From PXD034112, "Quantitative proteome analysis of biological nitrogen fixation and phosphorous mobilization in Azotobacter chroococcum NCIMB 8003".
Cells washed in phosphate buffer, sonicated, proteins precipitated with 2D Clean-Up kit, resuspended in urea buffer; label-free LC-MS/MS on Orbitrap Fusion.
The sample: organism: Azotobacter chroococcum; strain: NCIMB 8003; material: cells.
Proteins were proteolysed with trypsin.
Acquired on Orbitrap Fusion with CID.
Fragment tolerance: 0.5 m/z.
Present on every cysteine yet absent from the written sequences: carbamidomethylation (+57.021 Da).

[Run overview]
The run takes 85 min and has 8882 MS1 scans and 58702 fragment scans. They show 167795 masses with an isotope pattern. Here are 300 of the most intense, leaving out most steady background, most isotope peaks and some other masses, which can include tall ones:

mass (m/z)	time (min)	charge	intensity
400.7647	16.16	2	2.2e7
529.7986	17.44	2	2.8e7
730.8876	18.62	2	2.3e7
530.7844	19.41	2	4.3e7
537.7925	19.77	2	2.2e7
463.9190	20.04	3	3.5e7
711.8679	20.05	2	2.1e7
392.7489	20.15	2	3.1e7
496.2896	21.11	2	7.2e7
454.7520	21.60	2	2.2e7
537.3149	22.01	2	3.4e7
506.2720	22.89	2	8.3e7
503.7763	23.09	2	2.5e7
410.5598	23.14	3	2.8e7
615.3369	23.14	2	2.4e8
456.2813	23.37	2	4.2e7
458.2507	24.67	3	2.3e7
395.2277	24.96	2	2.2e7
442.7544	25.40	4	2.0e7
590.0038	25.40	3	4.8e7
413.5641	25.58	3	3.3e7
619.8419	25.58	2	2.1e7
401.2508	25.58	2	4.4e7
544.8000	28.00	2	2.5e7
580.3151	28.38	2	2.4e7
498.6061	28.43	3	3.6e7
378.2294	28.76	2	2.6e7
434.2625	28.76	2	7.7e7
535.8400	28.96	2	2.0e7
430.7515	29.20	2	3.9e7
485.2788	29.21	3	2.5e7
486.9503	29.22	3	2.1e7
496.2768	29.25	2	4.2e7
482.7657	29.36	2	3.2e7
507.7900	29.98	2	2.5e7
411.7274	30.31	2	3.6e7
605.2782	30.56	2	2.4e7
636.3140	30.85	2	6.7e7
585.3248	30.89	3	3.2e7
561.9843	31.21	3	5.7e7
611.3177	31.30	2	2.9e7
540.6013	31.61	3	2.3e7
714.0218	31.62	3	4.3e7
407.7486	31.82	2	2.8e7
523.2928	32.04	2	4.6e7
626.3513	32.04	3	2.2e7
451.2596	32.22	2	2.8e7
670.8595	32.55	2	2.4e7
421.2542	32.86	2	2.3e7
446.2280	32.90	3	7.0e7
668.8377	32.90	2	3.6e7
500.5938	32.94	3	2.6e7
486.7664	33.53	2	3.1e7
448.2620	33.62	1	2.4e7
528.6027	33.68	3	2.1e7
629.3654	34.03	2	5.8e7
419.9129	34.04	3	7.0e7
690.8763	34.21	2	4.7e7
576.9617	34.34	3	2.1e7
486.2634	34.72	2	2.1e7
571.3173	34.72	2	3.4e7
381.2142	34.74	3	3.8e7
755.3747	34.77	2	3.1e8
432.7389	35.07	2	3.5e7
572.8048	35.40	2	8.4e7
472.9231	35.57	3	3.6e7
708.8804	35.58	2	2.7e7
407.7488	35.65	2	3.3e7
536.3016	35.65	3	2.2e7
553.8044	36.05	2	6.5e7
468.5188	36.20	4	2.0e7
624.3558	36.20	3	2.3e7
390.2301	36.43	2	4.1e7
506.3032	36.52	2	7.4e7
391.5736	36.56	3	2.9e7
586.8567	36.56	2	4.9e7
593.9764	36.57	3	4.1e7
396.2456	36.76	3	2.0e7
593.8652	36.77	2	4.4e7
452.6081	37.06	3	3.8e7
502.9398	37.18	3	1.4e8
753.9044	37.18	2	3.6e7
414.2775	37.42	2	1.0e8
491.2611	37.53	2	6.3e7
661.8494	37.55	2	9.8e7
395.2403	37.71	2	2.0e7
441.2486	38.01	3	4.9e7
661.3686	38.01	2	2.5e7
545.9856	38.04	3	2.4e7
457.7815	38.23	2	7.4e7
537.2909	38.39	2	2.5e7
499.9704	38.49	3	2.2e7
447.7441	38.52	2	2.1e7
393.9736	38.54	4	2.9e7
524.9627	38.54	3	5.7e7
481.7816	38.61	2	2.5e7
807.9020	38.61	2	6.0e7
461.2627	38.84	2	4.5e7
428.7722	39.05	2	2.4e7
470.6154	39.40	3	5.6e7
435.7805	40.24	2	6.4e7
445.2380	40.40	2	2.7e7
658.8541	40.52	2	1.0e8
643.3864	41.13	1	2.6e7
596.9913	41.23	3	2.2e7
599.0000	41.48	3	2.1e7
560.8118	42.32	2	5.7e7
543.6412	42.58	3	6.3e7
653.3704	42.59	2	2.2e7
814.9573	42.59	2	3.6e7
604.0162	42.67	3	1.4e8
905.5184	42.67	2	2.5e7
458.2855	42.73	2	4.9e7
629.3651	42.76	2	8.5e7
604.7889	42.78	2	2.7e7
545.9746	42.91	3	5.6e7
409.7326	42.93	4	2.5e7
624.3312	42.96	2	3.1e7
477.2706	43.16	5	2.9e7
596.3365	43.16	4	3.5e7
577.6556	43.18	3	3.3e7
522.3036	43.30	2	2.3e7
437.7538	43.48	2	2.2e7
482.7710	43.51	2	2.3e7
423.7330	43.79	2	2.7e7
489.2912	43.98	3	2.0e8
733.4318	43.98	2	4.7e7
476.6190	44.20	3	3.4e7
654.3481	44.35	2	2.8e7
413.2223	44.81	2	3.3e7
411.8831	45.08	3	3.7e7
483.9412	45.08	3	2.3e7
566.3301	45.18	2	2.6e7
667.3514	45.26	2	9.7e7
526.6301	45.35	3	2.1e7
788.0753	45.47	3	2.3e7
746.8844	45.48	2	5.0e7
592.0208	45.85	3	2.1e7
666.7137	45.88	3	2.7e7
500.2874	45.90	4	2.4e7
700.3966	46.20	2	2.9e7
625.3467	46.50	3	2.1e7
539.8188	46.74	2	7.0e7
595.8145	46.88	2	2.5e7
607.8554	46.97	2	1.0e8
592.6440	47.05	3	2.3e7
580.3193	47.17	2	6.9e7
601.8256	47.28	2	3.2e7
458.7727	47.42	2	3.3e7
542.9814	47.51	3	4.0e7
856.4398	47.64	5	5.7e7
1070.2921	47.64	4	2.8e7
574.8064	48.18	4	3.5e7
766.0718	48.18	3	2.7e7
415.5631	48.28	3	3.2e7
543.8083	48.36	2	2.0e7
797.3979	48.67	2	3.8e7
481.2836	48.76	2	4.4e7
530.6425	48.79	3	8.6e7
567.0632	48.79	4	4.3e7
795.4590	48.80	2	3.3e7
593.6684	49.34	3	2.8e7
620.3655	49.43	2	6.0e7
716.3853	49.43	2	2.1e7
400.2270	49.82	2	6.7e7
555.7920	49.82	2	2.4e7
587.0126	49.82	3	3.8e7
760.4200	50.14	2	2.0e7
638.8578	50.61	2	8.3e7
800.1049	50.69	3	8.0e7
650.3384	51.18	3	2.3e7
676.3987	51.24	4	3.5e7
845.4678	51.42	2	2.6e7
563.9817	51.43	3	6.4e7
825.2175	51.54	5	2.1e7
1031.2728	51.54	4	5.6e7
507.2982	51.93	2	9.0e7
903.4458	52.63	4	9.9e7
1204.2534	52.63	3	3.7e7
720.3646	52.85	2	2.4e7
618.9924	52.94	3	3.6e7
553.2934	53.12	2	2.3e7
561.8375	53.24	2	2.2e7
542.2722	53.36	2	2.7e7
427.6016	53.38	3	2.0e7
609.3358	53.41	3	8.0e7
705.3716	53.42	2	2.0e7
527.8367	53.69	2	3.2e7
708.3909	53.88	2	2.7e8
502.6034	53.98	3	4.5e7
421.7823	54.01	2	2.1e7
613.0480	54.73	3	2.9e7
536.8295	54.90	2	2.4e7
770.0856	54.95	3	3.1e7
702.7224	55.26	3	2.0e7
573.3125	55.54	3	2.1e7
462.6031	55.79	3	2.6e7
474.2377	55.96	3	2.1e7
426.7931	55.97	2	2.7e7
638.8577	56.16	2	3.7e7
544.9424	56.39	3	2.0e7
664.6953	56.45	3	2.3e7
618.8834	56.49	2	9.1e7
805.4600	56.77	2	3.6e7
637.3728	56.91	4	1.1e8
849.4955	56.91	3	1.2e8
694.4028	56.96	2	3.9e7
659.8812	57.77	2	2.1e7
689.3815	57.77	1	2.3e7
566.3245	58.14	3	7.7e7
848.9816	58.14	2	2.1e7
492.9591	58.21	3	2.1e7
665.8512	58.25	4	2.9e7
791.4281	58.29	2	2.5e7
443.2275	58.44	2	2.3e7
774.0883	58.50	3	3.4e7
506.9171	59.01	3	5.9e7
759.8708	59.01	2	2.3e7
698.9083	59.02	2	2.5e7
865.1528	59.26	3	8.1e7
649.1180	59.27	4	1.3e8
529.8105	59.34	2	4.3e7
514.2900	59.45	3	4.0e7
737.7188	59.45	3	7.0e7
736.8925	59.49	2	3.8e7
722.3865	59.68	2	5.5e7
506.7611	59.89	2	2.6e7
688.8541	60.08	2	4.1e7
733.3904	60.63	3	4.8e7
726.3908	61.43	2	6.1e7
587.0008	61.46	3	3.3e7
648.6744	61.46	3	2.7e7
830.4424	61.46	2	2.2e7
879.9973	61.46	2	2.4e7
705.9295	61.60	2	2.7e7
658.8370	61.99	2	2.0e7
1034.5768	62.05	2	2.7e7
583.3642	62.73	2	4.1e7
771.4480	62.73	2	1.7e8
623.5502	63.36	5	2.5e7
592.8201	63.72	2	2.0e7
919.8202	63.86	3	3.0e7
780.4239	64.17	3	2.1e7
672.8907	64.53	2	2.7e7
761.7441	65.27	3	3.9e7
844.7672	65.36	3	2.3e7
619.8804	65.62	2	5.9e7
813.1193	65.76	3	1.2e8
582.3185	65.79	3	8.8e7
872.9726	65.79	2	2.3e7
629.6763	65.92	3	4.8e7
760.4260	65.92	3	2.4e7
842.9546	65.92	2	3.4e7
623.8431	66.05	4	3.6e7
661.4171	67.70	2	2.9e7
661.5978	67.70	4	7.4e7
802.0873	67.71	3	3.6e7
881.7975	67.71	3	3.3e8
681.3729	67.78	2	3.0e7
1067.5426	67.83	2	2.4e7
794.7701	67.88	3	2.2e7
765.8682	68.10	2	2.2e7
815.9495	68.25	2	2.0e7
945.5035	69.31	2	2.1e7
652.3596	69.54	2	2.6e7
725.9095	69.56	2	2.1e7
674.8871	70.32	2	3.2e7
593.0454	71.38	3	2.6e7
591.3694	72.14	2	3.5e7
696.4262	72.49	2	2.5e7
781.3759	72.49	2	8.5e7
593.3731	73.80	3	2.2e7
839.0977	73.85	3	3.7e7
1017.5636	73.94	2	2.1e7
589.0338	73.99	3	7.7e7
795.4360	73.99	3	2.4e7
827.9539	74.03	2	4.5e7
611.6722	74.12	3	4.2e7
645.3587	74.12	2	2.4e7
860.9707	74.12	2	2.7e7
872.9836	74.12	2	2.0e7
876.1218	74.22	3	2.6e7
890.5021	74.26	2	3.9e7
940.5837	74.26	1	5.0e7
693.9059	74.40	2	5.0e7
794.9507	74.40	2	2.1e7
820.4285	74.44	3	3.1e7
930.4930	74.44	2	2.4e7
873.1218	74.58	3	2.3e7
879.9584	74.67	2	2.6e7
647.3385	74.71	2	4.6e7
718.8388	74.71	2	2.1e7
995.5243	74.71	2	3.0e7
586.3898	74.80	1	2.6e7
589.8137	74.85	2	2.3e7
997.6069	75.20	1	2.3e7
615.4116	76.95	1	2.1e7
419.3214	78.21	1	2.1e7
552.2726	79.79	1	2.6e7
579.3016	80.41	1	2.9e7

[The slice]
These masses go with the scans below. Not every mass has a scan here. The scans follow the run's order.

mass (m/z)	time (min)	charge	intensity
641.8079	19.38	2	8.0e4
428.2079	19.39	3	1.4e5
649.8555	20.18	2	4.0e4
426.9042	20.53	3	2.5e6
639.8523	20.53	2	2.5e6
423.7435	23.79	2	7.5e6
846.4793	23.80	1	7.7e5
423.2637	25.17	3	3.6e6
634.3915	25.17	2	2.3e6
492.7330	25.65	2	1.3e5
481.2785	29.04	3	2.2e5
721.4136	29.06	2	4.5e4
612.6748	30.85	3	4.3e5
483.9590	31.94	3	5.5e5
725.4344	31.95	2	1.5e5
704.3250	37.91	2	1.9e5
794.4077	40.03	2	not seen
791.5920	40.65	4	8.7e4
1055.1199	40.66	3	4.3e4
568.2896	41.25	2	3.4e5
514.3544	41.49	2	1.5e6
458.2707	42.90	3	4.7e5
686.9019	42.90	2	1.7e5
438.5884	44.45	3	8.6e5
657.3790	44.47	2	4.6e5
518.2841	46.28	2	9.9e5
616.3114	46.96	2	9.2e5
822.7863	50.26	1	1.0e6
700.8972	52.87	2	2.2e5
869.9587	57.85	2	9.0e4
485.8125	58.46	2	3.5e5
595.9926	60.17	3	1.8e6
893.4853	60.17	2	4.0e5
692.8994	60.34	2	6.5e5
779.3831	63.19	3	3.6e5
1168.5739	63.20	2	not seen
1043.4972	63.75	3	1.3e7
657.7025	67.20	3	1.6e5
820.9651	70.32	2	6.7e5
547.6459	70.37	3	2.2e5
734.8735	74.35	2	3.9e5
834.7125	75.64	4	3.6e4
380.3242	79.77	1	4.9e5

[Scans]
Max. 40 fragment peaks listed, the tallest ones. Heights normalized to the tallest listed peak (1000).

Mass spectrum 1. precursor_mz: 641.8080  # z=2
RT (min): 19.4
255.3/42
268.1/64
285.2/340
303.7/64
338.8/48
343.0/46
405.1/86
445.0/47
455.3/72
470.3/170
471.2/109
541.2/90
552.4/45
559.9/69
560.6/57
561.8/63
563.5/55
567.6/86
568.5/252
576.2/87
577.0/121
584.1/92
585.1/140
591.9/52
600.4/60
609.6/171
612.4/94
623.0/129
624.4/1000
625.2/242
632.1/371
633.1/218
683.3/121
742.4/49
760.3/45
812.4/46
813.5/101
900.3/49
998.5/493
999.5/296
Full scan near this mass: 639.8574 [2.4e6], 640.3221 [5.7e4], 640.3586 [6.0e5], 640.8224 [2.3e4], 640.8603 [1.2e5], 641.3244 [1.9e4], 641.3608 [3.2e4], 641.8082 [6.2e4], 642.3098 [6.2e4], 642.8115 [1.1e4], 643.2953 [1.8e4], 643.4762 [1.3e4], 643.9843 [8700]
Assigned peaks: 470.3 y4, 541.2 y5, 612.4 y6, 683.3 y7, 812.4 y8, 998.5 y10, 568.5 y11 2+, 285.2 b2, 600.4 b5, 742.4 b7, 813.5 b8, 900.3 b9, 999.5 y10 isotope
Peptide call: FHGEEAAASAHR
Probability: 0.99
Alternatives: none close

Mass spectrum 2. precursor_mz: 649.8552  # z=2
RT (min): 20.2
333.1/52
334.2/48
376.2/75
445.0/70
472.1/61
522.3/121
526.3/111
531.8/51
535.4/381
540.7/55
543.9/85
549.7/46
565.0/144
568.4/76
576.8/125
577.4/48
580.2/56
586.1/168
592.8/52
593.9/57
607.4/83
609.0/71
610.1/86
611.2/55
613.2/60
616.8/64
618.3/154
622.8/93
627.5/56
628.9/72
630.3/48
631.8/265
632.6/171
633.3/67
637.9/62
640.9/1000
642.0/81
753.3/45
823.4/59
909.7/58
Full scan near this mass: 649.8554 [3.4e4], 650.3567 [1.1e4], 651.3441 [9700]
Assigned peaks: none
Peptide call: unassigned

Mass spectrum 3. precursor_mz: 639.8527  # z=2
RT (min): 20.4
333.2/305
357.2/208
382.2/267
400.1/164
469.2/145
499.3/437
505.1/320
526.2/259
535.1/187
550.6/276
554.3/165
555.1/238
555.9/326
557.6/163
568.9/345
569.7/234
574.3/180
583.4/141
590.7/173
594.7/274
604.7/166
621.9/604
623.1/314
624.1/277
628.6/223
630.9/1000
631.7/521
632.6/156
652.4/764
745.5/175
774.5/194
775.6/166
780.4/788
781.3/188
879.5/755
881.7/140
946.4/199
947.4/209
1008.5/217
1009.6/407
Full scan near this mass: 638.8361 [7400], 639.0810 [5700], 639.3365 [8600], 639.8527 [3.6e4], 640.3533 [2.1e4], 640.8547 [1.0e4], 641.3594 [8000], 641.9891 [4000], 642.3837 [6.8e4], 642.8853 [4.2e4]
Assigned peaks: 333.2 y3, 652.4 y6, 780.4 y7, 879.5 y8, 1008.5 y9, 568.9 y10 2+, 400.1 b4, 499.3 b5, 774.5 b7, 946.4 b9, 382.2 b4-H2O, 505.1 y5 or y9 2+, 630.9 precursor-H2O 2+, 781.3 y7 isotope
Peptide call: AAKEVKFGDSAR
Probability: 0.99
Alternatives: none close

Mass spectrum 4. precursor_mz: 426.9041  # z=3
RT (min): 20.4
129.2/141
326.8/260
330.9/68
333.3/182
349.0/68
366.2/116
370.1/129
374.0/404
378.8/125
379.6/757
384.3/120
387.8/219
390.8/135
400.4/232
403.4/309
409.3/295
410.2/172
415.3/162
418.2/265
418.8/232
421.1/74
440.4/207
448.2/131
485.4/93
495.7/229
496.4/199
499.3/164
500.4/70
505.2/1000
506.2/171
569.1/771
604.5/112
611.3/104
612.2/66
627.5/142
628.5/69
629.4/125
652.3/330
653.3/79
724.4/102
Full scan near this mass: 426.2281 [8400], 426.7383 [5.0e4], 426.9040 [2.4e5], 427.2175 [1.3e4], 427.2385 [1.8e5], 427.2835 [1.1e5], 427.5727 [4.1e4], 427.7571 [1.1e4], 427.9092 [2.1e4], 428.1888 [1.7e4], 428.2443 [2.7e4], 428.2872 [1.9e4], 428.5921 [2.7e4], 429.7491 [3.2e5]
The same neutral mass as scan 3, in a different charge state and at about the same time. Recurring here: that scan's b4, b5, y3, y6 and y10 2+.
Assigned peaks: 333.3 y3, 448.2 y4, 652.3 y6, 326.8 y6 2+, 390.8 y7 2+, 440.4 y8 2+, 569.1 y10 2+, 379.6 y10 3+, 604.5 y11 2+, 403.4 y11 3+, 400.4 b4, 499.3 b5, 627.5 b6, 387.8 b7 2+, 378.8 b7-H2O 2+, 505.2 y5 or y9 2+, 421.1 precursor-H2O 3+, 500.4 b5 isotope, 628.5 b6 isotope, 653.3 y6 isotope
Peptide call: AAKEVKFGDSAR
Probability: 0.99
Alternatives: none close

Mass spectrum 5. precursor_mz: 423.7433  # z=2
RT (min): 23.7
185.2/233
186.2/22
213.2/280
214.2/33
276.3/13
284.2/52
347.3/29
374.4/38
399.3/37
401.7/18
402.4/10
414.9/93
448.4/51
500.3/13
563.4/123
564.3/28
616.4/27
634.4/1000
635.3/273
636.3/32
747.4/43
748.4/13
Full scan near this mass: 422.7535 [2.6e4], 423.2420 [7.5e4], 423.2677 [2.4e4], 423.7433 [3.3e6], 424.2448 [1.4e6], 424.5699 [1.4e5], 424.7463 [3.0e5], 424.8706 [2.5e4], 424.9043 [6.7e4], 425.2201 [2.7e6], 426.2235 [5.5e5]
Assigned peaks: 276.3 y2, 347.3 y3, 448.4 y4, 563.4 y5, 634.4 y6, 747.4 y7, 374.4 y7 2+, 213.2 b2, 284.2 b3, 399.3 b4, 500.3 b5, 616.4 y6-H2O, 185.2 a2, 414.9 precursor-H2O 2+, 564.3 y5 isotope, 635.3 y6 isotope, 748.4 y7 isotope
Peptide call: VLADTATR
Probability: 0.99
Alternatives: none close

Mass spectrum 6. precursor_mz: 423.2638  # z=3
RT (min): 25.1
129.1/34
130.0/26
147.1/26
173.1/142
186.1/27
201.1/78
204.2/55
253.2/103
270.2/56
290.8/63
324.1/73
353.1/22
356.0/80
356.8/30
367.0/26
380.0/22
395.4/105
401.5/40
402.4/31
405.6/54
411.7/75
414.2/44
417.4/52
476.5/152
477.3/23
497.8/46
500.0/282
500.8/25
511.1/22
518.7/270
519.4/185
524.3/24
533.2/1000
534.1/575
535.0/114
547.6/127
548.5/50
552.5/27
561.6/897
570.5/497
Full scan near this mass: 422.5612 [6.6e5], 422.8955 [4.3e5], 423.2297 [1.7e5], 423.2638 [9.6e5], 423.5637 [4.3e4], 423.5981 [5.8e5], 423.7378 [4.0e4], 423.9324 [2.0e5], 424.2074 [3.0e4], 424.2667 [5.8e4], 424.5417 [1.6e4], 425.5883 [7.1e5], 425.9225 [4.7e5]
Assigned peaks: 147.1 y1, 204.2 y2, 500.0 y11 2+, 270.2 b2, 476.5 b10 2+, 533.2 b11 2+, 561.6 b12 2+, 253.2 b2-NH3, 395.4 b8-H2O 2+
Peptide call: LRPGRGIGSGLGK
Probability: 0.99
Alternatives: none close

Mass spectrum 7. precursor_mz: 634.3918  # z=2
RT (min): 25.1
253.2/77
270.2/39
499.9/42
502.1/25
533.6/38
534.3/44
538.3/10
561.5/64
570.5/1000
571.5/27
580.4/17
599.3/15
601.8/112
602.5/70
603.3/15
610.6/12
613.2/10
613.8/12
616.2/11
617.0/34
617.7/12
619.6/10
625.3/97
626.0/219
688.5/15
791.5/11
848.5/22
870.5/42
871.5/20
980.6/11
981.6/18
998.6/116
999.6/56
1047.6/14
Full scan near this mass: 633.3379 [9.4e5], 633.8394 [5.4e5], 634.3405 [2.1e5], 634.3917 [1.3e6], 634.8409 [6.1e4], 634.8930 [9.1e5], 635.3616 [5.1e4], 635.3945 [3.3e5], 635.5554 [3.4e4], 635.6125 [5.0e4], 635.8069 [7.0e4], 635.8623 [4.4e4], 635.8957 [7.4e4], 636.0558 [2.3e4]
The same neutral mass as scan 6, in a different charge state and at about the same time. The peaks in common include scan 6's b2, b12 2+ and y11 2+.
Assigned peaks: 998.6 y11, 499.9 y11 2+, 270.2 b2, 561.5 b12 2+, 253.2 b2-NH3, 625.3 precursor-H2O 2+, 999.6 y11 isotope
Peptide call: LRPGRGIGSGLGK
Probability: 0.90
Alternatives: none close

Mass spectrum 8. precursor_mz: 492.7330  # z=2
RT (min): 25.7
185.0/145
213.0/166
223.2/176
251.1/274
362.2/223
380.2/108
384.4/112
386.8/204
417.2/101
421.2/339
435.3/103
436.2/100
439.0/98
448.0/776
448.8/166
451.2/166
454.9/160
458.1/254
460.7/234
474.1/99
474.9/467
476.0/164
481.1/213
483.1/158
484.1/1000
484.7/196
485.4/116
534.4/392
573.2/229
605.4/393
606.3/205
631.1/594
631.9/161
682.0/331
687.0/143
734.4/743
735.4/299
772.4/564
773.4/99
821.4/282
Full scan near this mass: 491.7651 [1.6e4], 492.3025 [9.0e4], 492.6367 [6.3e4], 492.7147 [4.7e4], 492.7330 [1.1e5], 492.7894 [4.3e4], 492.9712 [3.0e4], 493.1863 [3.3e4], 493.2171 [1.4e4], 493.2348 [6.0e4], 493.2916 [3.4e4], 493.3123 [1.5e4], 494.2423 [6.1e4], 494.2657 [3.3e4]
Assigned peaks: 421.2 y3, 534.4 y4, 605.4 y5, 734.4 y6, 821.4 y7, 251.1 b2, 380.2 b3, 451.2 b4, 362.2 b3-H2O, 223.2 a2, 484.1 precursor-H2O 2+, 606.3 y5 isotope, 735.4 y6 isotope
Peptide call: YSEALNCK
Probability: 0.99
Alternatives: none close

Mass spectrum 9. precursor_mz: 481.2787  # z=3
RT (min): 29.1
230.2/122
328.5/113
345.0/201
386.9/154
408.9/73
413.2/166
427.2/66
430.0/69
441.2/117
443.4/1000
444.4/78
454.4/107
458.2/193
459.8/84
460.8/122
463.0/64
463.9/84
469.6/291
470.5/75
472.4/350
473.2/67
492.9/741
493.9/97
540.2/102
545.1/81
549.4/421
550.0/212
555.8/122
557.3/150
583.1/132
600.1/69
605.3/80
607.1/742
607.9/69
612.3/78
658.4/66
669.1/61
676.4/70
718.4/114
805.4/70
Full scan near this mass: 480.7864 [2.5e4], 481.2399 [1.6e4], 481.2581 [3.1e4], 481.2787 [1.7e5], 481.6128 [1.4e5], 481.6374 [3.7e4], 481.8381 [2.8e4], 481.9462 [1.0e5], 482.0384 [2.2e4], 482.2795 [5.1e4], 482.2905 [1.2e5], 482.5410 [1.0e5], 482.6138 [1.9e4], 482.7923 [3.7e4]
Assigned peaks: 658.4 y6, 386.9 y7 2+, 443.4 y8 2+, 492.9 y9 2+, 549.4 y10 2+, 607.1 y11 2+, 230.2 b2, 345.0 b3, 458.2 b4, 557.3 b5, 555.8 b10 2+, 441.2 b8 2+ or b4-NH3
Peptide call: DNDLVINPTKGKK
Probability: 0.99
Alternatives: none close

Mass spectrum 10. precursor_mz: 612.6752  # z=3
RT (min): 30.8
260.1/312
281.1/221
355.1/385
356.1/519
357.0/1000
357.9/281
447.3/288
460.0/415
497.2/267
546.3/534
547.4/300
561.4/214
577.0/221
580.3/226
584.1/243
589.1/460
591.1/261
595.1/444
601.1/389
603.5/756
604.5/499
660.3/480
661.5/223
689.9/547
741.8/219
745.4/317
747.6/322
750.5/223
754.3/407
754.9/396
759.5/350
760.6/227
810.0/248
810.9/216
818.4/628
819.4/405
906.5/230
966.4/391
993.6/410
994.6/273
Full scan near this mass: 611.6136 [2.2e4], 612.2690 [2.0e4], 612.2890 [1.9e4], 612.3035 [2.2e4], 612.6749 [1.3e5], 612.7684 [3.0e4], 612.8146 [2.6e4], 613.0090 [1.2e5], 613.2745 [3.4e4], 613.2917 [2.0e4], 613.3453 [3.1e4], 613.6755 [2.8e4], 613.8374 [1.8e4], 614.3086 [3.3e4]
Assigned peaks: 660.3 y6, 759.5 y7, 906.5 y8, 993.6 y9, 689.9 y13 2+, 754.3 y14 2+, 818.4 y15 2+, 584.1 y16 3+, 497.2 y9 2+ or b5-H2O, 580.3 b11-NH3 2+ or b11-H2O 2+, 589.1 y5 or b11 2+, 994.6 y9 isotope
Peptide call: SLKEGQTVSFVAEKGQK
Probability: 0.99
Alternatives: none close

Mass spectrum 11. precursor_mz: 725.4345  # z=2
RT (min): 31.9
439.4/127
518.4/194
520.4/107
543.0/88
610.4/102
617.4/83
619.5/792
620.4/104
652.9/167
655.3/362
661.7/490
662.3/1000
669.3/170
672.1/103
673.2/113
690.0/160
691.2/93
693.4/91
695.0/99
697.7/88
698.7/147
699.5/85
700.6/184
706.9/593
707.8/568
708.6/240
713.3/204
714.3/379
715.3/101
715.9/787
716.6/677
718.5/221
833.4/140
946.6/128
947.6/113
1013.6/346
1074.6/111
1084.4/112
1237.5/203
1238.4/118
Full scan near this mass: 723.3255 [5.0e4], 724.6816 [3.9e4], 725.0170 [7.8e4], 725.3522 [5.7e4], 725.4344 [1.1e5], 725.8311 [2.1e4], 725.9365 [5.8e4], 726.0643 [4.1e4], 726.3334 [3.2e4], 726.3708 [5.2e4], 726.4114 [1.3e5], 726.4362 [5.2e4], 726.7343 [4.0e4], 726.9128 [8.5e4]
Assigned peaks: 518.4 y4, 617.4 y5, 718.5 y6, 946.6 y8, 1074.6 y10, 619.5 y11 2+, 833.4 b8 or y7, 716.6 precursor-H2O 2+
Peptide call: IVYGALDTVKSRK
Probability: 0.99
Alternatives: none close

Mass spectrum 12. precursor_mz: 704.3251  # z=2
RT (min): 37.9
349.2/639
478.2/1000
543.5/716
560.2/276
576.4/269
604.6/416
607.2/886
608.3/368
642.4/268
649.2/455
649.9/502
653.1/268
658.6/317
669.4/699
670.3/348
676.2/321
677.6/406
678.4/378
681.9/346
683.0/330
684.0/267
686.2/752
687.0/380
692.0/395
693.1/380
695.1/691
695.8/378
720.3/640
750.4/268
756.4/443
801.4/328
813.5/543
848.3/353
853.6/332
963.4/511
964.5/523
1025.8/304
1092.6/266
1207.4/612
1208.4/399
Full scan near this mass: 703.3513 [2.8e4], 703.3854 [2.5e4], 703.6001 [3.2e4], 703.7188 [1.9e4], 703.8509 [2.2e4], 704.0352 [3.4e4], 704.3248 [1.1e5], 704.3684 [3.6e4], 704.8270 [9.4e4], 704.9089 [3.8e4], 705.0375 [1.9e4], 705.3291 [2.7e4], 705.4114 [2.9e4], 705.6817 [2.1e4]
Assigned peaks: 349.2 y3, 478.2 y4, 607.2 y5, 720.3 y6, 848.3 y7, 963.4 y8, 1092.6 y9, 1207.4 y10, 560.2 b5, 801.4 b7, 695.1 precursor-H2O 2+, 608.3 y5 isotope, 1208.4 y10 isotope
Peptide call: SIDEDQLEESSR
Probability: 0.99
Alternatives: none close

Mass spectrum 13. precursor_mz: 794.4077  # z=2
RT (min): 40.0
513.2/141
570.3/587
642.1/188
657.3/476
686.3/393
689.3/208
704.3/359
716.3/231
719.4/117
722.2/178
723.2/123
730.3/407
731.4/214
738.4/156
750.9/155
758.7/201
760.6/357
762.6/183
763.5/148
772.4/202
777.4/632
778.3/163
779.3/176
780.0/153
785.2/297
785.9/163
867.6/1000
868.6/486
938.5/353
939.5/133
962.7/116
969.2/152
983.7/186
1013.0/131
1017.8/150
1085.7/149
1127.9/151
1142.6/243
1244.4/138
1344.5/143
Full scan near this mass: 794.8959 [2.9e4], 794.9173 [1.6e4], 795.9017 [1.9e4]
Assigned peaks: none
Peptide call: no confident match

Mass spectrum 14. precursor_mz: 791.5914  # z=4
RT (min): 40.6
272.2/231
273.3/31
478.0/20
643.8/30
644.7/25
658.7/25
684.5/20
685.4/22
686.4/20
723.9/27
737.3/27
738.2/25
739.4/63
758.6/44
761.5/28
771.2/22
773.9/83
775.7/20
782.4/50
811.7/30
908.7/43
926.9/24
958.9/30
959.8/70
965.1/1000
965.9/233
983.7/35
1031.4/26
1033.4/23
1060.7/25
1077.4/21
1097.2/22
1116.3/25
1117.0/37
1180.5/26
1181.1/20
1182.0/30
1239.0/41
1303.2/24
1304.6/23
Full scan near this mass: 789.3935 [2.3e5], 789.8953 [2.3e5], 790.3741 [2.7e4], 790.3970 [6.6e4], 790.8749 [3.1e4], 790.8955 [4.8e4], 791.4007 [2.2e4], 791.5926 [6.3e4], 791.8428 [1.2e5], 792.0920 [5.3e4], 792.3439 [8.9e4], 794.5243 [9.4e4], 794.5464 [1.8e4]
Assigned peaks: 272.2 y2, 965.1 b25 3+, 1031.4 b18-H2O 2+
Peptide call: CGAEDQYGDNCEKCGATYEPTELKDPR
Probability: 0.90
Alternatives: none close

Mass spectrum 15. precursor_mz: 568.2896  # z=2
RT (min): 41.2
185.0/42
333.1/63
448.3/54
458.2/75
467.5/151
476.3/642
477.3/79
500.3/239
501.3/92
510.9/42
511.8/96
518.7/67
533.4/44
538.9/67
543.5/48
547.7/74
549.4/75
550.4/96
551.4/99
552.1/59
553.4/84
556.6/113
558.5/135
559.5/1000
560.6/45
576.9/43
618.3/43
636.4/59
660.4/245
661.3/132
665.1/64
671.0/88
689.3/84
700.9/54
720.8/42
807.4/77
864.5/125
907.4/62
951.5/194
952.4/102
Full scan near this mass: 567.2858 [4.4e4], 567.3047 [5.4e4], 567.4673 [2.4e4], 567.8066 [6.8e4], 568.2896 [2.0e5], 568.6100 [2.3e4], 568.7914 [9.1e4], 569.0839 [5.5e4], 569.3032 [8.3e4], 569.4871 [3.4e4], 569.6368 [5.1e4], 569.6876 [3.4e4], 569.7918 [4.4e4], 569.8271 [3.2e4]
Assigned peaks: 500.3 y4, 660.4 y5, 807.4 y6, 864.5 y7, 951.5 y8, 511.8 y9 2+, 476.3 b5, 636.4 b6, 458.2 b5-H2O, 618.3 b6-H2O, 448.3 a5, 559.5 precursor-H2O 2+, 477.3 b5 isotope, 501.3 y4 isotope, 661.3 y5 isotope, 952.4 y8 isotope
Peptide call: LASGFCPVER
Probability: 0.99
Alternatives: none close

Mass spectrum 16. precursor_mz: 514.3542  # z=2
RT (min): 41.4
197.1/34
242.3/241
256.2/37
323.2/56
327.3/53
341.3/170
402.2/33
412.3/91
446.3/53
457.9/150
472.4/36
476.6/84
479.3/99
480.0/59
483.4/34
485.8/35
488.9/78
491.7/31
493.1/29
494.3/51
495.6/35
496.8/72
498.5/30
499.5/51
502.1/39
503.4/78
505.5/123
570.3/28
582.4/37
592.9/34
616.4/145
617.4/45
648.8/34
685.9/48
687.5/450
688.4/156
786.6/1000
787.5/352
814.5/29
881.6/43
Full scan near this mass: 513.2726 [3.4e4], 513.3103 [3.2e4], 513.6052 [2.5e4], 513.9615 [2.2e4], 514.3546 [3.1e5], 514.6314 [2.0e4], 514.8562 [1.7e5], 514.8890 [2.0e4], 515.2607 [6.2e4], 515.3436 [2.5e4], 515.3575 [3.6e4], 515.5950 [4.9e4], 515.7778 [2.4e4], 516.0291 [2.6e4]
Assigned peaks: 446.3 y4, 616.4 y6, 687.5 y7, 786.6 y8, 457.9 y9 2+, 242.3 b2, 341.3 b3, 412.3 b4, 582.4 b6, 881.6 b9, 323.2 b3-H2O, 494.3 b5-NH3, 483.4 a5, 505.5 precursor-H2O 2+, 617.4 y6 isotope, 688.4 y7 isotope, 787.5 y8 isotope
Peptide call: LKVAVASVLK
Probability: 0.99
Alternatives: none close

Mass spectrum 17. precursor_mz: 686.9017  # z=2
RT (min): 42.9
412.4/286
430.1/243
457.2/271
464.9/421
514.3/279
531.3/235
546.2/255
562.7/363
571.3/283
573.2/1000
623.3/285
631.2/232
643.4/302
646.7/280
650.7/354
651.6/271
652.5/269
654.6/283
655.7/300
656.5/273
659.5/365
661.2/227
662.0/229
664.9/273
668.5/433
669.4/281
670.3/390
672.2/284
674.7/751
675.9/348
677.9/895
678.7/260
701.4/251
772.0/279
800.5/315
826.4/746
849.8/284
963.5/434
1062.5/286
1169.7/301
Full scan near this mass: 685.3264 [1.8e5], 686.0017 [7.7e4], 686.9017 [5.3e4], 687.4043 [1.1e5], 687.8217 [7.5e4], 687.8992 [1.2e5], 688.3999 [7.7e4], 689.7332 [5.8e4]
Assigned peaks: 531.3 y5, 800.5 y7, 464.9 y8 2+, 1169.7 b10, 514.3 y5-NH3, 573.2 b5 or y10 2+, 677.9 precursor-H2O 2+
Peptide call: IDTDKIRDVIGK
Probability: 0.90
Alternatives: none close

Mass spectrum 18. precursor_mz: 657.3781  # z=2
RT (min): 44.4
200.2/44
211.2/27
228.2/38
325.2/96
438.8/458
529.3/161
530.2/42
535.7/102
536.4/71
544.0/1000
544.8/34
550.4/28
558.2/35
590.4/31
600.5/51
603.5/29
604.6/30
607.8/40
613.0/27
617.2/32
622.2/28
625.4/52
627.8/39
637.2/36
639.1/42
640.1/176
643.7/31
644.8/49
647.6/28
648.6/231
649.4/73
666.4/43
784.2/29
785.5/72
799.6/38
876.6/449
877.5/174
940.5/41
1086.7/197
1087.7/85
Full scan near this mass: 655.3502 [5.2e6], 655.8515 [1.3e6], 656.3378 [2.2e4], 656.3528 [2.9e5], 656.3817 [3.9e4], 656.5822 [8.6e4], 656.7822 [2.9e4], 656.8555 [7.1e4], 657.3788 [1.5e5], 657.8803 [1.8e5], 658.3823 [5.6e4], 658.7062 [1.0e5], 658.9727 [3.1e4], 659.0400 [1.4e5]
Assigned peaks: 529.3 y5, 666.4 y6, 876.6 y8, 438.8 y8 2+, 1086.7 y10, 544.0 y10 2+, 600.5 y11 2+, 228.2 b2, 325.2 b3, 785.5 b7, 211.2 b2-NH3, 200.2 a2, 530.2 y5 isotope, 877.5 y8 isotope, 1087.7 y10 isotope
Peptide call: NLPIPLHPGAER
Probability: 0.99
Alternatives: none close

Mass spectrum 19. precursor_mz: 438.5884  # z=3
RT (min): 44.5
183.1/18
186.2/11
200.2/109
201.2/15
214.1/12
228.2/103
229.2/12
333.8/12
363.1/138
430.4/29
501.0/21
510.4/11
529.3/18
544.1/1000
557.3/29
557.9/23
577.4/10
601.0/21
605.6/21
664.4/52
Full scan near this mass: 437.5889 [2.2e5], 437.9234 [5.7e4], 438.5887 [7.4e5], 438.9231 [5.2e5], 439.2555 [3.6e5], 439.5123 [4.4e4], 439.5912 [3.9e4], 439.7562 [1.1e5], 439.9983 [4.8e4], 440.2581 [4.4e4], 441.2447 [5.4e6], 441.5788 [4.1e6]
Assigned peaks: 544.1 y10 2+, 363.1 y10 3+, 228.2 b2, 200.2 a2
Peptide call: NLPIPLHPGAER
Probability: 0.90
Alternatives: none close

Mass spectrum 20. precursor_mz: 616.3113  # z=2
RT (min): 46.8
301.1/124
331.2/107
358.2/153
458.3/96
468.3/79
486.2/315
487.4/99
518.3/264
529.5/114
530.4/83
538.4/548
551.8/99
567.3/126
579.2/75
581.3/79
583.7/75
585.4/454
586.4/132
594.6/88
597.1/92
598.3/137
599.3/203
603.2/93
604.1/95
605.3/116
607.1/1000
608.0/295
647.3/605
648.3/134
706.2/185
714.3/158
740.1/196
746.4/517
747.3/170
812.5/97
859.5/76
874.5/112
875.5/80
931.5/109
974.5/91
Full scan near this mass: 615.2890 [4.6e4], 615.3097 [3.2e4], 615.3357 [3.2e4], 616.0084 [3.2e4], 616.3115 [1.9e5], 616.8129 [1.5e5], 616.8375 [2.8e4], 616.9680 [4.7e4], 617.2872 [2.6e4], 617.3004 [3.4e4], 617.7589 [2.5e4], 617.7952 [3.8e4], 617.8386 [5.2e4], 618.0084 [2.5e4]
Assigned peaks: 301.1 y3, 358.2 y4, 518.3 y5, 647.3 y6, 746.4 y7, 859.5 y8, 974.5 y9, 538.4 y10 2+, 486.2 b5, 585.4 b6, 714.3 b7, 874.5 b8, 931.5 b9, 468.3 b5-H2O, 567.3 b6-H2O, 458.3 a5, 607.1 precursor-H2O 2+, 487.4 b5 isotope, 586.4 b6 isotope, 648.3 y6 isotope, 747.3 y7 isotope, 875.5 b8 isotope
Peptide call: GVTDLVECGPGK
Probability: 0.99
Alternatives: none close

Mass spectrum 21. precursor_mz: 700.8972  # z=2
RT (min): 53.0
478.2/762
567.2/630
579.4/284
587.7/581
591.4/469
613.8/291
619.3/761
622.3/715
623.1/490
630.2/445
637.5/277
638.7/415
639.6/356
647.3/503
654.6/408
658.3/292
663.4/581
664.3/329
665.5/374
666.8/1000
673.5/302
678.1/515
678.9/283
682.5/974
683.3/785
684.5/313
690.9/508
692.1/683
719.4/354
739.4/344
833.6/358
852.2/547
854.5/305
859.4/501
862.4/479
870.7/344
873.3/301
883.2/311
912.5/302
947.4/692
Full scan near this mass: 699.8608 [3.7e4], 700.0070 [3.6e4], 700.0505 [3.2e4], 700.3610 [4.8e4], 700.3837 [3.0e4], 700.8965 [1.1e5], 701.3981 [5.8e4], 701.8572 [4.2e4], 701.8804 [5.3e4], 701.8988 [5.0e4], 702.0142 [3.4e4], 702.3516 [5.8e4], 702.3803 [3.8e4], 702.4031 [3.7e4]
Assigned peaks: 478.2 y4, 591.4 y5, 719.4 y7, 833.6 y8, 947.4 y9, 682.5 b6, 739.4 b7, 692.1 precursor-H2O 2+
Peptide call: IINLNNGALGM[Oxidation]VR
Probability: 0.99
Alternatives: none close

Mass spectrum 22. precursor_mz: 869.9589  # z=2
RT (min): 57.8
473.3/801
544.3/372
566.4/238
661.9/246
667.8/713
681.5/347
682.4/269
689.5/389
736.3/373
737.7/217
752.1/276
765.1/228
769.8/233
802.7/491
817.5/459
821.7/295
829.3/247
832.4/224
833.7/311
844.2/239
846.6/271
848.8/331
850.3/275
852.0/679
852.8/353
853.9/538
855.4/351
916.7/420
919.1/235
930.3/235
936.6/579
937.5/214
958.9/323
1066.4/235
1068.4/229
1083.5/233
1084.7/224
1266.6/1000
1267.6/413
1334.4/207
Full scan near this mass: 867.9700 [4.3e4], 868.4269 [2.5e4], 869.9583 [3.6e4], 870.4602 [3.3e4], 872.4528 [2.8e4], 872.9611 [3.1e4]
Assigned peaks: 473.3 y4, 936.6 y9, 1083.5 y10, 769.8 y14 2+, 1266.6 b12, 832.4 a8, 937.5 y9 isotope, 1267.6 b12 isotope
Peptide call: SLRGELFGGSFDVQAR
Probability: 0.90
Alternatives: none close

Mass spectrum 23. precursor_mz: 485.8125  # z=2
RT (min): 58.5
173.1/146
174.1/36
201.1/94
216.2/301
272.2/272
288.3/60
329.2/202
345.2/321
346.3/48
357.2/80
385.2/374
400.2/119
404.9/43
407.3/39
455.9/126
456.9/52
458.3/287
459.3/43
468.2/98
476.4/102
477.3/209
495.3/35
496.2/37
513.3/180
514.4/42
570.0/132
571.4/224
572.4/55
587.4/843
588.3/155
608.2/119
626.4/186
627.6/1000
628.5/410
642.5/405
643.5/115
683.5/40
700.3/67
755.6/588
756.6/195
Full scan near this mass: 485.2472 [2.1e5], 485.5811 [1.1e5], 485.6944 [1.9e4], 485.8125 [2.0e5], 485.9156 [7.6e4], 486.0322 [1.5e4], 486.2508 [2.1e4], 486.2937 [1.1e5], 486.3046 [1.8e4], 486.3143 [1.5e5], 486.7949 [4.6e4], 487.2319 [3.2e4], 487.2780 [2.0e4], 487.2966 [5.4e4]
Assigned peaks: 288.3 y2, 345.2 y3, 458.3 y4, 571.4 y5, 642.5 y6, 755.6 y7, 216.2 b2, 329.2 b3, 400.2 b4, 513.3 b5, 626.4 b6, 683.5 b7, 495.3 b5-H2O, 496.2 b5-NH3, 459.3 y4 isotope, 514.4 b5 isotope, 572.4 y5 isotope, 643.5 y6 isotope, 756.6 y7 isotope
Peptide call: SQLALIGLR
Probability: 0.99
Alternatives: none close

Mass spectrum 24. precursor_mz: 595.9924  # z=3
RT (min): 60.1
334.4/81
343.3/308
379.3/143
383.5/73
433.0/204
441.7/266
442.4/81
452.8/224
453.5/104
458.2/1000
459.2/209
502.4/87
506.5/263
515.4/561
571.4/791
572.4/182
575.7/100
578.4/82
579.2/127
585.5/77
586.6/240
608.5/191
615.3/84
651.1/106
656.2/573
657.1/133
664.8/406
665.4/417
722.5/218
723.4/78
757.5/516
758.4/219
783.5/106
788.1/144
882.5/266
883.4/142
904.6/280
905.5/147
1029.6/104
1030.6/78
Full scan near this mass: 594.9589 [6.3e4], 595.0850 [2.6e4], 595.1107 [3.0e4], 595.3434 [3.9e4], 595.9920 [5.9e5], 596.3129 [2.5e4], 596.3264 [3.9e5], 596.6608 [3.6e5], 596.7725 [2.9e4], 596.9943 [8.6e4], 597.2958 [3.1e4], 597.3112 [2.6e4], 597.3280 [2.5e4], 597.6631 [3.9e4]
Assigned peaks: 343.3 y3, 458.2 y4, 571.4 y5, 757.5 y6, 379.3 y6 2+, 904.6 y7, 452.8 y7 2+, 502.4 y8 2+, 586.6 y10 2+, 615.3 b6, 783.5 b8, 882.5 b9, 441.7 b9 2+, 1029.6 b10, 515.4 b10 2+, 608.5 b11 2+, 664.8 b12 2+, 722.5 b13 2+, 383.5 b8-H2O 2+, 433.0 b9-H2O 2+, 506.5 b10-H2O 2+, 459.2 y4 isotope, 572.4 y5 isotope, 758.4 y6 isotope, 883.4 b9 isotope, 905.5 y7 isotope, 1030.6 b10 isotope
Peptide call: ARATNTPAVFWLDPAR
Probability: 0.90
Alternatives: none close

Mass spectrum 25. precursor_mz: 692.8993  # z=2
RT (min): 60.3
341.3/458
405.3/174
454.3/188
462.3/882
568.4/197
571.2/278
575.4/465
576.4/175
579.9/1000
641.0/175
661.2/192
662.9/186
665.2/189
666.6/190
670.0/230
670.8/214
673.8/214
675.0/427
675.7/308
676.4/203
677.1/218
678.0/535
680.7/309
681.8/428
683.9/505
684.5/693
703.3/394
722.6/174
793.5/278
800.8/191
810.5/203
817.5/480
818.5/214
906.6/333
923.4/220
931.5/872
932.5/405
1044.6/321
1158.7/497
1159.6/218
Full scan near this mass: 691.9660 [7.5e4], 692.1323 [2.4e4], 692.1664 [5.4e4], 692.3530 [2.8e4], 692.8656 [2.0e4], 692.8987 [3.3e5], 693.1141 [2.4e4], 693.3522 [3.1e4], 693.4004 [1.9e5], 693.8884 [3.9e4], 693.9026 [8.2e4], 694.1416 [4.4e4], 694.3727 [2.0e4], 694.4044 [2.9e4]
Relative to scan 21, this peptide measures about 16.00 Da lighter. Moved by the same mass: that scan's y4 to 462.3, y5 to 575.4, y7 to 703.3, y8 to 817.5, y9 to 931.5.
Assigned peaks: 405.3 y3, 462.3 y4, 575.4 y5, 703.3 y7, 817.5 y8, 931.5 y9, 1044.6 y10, 1158.7 y11, 579.9 y11 2+, 341.3 b3, 454.3 b4, 568.4 b5, 810.5 b8, 793.5 b8-NH3, 683.9 precursor-H2O 2+, 576.4 y5 isotope, 818.5 y8 isotope, 932.5 y9 isotope, 1159.6 y11 isotope
Peptide call: IINLNNGALGMVR
Probability: 0.99
Alternatives: none close

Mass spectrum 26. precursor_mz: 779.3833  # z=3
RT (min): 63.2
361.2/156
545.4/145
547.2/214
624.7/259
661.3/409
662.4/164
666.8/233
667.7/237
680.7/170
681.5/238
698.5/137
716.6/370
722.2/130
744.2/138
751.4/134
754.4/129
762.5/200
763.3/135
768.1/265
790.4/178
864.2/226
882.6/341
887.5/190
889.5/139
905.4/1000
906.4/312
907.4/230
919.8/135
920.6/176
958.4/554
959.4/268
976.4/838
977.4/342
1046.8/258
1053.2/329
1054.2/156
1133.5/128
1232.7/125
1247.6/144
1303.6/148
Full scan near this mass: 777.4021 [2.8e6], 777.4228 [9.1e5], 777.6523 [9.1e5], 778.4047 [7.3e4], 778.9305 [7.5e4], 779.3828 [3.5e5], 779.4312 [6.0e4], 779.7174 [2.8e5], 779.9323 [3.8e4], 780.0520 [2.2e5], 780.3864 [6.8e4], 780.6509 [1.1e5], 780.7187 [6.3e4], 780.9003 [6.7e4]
Assigned peaks: 361.2 y3, 547.2 y4, 661.3 y5, 790.4 y6, 905.4 y7, 976.4 y8, 545.4 y9 2+, 1247.6 b11, 624.7 b11 2+, 716.6 b13 2+, 1053.2 b18 2+, 958.4 y8-H2O, 662.4 y5 isotope, 906.4 y7 isotope, 977.4 y8 isotope
Peptide call: VKPEELSTYEALADENWEGR
Probability: 0.90
Alternatives: none close

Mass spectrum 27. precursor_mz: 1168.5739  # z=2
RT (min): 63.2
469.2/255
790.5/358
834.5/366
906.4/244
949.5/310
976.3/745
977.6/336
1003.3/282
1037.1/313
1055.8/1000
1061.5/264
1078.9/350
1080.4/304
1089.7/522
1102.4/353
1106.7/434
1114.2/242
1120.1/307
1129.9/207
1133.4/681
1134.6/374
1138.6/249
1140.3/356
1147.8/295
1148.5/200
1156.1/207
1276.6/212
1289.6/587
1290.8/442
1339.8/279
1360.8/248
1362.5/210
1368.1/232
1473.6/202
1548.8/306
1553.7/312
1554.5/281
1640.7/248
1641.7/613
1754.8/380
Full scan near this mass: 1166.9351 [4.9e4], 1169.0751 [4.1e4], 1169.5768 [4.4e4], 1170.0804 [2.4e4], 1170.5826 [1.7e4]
Assigned peaks: 790.5 y6, 976.3 y8, 1089.7 y9, 1289.6 y11, 1553.7 y13, 1640.7 y14, 1360.8 b12
Peptide call: VKPEELSTYEALADENWEGR
Probability: 0.90
Alternatives: none close

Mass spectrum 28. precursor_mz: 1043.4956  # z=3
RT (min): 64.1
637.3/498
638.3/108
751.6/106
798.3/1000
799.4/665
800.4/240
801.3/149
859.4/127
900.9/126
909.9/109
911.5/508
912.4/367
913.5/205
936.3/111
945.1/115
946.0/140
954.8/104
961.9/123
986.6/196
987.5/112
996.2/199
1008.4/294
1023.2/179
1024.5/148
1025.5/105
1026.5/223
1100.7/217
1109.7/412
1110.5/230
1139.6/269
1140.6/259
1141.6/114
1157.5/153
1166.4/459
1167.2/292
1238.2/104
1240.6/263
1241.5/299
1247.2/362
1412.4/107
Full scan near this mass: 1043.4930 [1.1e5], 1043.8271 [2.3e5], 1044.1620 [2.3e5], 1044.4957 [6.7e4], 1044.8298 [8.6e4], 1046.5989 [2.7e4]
Assigned peaks: none
Peptide call: none found

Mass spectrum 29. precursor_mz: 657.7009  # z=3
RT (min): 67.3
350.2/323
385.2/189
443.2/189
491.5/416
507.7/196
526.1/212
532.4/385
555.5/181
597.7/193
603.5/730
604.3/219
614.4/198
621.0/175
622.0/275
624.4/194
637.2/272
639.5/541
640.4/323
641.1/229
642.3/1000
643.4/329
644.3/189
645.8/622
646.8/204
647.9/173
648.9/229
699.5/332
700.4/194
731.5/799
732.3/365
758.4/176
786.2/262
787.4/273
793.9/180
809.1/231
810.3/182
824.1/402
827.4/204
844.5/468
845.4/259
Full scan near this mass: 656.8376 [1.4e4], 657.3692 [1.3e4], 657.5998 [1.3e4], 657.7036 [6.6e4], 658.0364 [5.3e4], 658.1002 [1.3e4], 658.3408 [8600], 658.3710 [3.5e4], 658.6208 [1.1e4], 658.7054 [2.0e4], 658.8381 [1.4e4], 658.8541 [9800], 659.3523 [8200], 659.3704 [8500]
Assigned peaks: 385.2 y3, 532.4 y4, 603.5 y5, 731.5 y6, 844.5 y7, 786.2 y13 2+, 642.3 b5, 443.2 b7 2+, 507.7 b8 2+, 621.0 b10 2+, 793.9 b13 2+, 624.4 b5-H2O, 555.5 b9-H2O 2+, 614.4 a5, 604.3 y5 isotope, 643.4 b5 isotope, 732.3 y6 isotope, 845.4 y7 isotope
Peptide call: ERDQLKDEIIQAFLPR
Probability: 0.50
Alternatives: ERDQIKDEIIQAFLPR (0.50)
I/L variants: identical fragment masses.

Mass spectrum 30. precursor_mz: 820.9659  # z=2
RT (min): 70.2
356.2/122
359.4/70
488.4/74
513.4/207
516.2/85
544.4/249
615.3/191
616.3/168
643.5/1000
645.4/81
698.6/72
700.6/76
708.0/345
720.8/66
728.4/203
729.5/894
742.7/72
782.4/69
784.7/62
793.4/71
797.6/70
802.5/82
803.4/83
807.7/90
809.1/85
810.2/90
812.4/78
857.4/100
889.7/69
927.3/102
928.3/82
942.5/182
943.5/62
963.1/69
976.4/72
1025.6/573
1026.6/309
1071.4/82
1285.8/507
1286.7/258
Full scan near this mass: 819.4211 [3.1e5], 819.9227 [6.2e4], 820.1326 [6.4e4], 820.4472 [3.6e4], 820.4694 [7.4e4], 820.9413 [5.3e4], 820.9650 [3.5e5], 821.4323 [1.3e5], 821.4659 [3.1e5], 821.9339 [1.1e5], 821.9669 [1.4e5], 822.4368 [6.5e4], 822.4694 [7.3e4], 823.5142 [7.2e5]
Assigned peaks: 359.4 y3, 544.4 y5, 615.3 y6, 728.4 y7, 857.4 y8, 1025.6 y10, 513.4 y10 2+, 1285.8 y12, 643.5 y12 2+, 708.0 y13 2+, 356.2 b3, 616.3 b5, 1286.7 y12 isotope
Peptide call: LLEPYPAELAGQLAR
Probability: 0.99
Alternatives: none close

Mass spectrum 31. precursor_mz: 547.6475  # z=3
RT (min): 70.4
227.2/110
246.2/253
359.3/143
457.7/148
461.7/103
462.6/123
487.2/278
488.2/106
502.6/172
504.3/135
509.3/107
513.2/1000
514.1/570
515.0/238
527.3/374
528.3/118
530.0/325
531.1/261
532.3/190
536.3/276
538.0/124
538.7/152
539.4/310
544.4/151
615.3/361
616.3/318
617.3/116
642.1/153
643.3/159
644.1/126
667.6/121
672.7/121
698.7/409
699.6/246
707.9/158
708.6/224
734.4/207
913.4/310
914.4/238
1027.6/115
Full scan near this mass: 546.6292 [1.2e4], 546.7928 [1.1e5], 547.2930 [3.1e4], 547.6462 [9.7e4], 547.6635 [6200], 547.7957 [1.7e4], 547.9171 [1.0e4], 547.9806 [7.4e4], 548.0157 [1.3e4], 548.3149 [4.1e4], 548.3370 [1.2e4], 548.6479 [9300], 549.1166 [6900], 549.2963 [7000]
Same neutral mass as scan 30, at another charge and at about the same time. Recurring here: scan 30's y3, y5, y6, y10 2+, y12 2+ and y13 2+.
Assigned peaks: 246.2 y2, 359.3 y3, 487.2 y4, 544.4 y5, 615.3 y6, 513.2 y10 2+, 643.3 y12 2+, 707.9 y13 2+, 227.2 b2, 913.4 b8, 642.1 b12 2+, 698.7 b13 2+, 734.4 b14 2+, 488.2 y4 isotope
Peptide call: LLEPYPAELAGQLAR
Probability: 0.99
Alternatives: none close

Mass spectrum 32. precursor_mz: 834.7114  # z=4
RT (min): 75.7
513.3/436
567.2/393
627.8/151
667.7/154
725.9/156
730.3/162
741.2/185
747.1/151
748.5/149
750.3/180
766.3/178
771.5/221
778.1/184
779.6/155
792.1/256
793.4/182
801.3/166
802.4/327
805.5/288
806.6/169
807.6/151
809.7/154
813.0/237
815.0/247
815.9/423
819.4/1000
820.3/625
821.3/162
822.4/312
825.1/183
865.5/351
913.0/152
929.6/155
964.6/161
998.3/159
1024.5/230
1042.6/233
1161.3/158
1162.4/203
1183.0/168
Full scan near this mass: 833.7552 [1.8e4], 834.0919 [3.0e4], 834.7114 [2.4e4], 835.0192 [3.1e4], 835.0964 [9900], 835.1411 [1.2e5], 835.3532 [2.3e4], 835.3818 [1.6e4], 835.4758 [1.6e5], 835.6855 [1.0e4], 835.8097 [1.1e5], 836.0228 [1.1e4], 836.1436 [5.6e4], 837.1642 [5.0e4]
Assigned peaks: none
Peptide call: unassigned

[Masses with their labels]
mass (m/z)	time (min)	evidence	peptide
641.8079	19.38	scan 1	FHGEEAAASAHR
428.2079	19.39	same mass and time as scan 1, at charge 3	FHGEEAAASAHR
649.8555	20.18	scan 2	unknown
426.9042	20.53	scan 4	AAKEVKFGDSAR
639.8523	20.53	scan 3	AAKEVKFGDSAR
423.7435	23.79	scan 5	VLADTATR
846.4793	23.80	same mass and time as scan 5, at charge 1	VLADTATR
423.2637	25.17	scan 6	LRPGRGIGSGLGK
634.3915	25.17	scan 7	LRPGRGIGSGLGK
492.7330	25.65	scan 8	YSEALNCK
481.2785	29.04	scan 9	DNDLVINPTKGKK
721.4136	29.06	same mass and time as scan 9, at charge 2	DNDLVINPTKGKK
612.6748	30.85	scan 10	SLKEGQTVSFVAEKGQK
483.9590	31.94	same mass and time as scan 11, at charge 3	IVYGALDTVKSRK
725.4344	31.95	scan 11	IVYGALDTVKSRK
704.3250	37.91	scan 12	SIDEDQLEESSR
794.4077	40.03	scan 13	unknown
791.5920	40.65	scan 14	CGAEDQYGDNCEKCGATYEPTELKDPR
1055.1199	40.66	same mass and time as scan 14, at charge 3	CGAEDQYGDNCEKCGATYEPTELKDPR
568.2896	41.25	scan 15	LASGFCPVER
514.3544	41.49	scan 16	LKVAVASVLK
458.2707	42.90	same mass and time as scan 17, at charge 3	IDTDKIRDVIGK
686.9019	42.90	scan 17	IDTDKIRDVIGK
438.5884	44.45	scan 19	NLPIPLHPGAER
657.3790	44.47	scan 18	NLPIPLHPGAER
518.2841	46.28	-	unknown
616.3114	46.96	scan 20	GVTDLVECGPGK
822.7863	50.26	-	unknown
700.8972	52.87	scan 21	IINLNNGALGM[Oxidation]VR
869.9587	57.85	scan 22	SLRGELFGGSFDVQAR
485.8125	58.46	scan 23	SQLALIGLR
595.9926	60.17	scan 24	ARATNTPAVFWLDPAR
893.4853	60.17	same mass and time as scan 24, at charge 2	ARATNTPAVFWLDPAR
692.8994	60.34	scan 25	IINLNNGALGMVR
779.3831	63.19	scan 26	VKPEELSTYEALADENWEGR
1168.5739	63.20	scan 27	VKPEELSTYEALADENWEGR
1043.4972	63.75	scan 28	unknown
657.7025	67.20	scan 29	ERDQLKDEIIQAFLPR (I or L uncertain)
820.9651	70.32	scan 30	LLEPYPAELAGQLAR
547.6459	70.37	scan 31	LLEPYPAELAGQLAR
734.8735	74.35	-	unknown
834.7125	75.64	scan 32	unknown
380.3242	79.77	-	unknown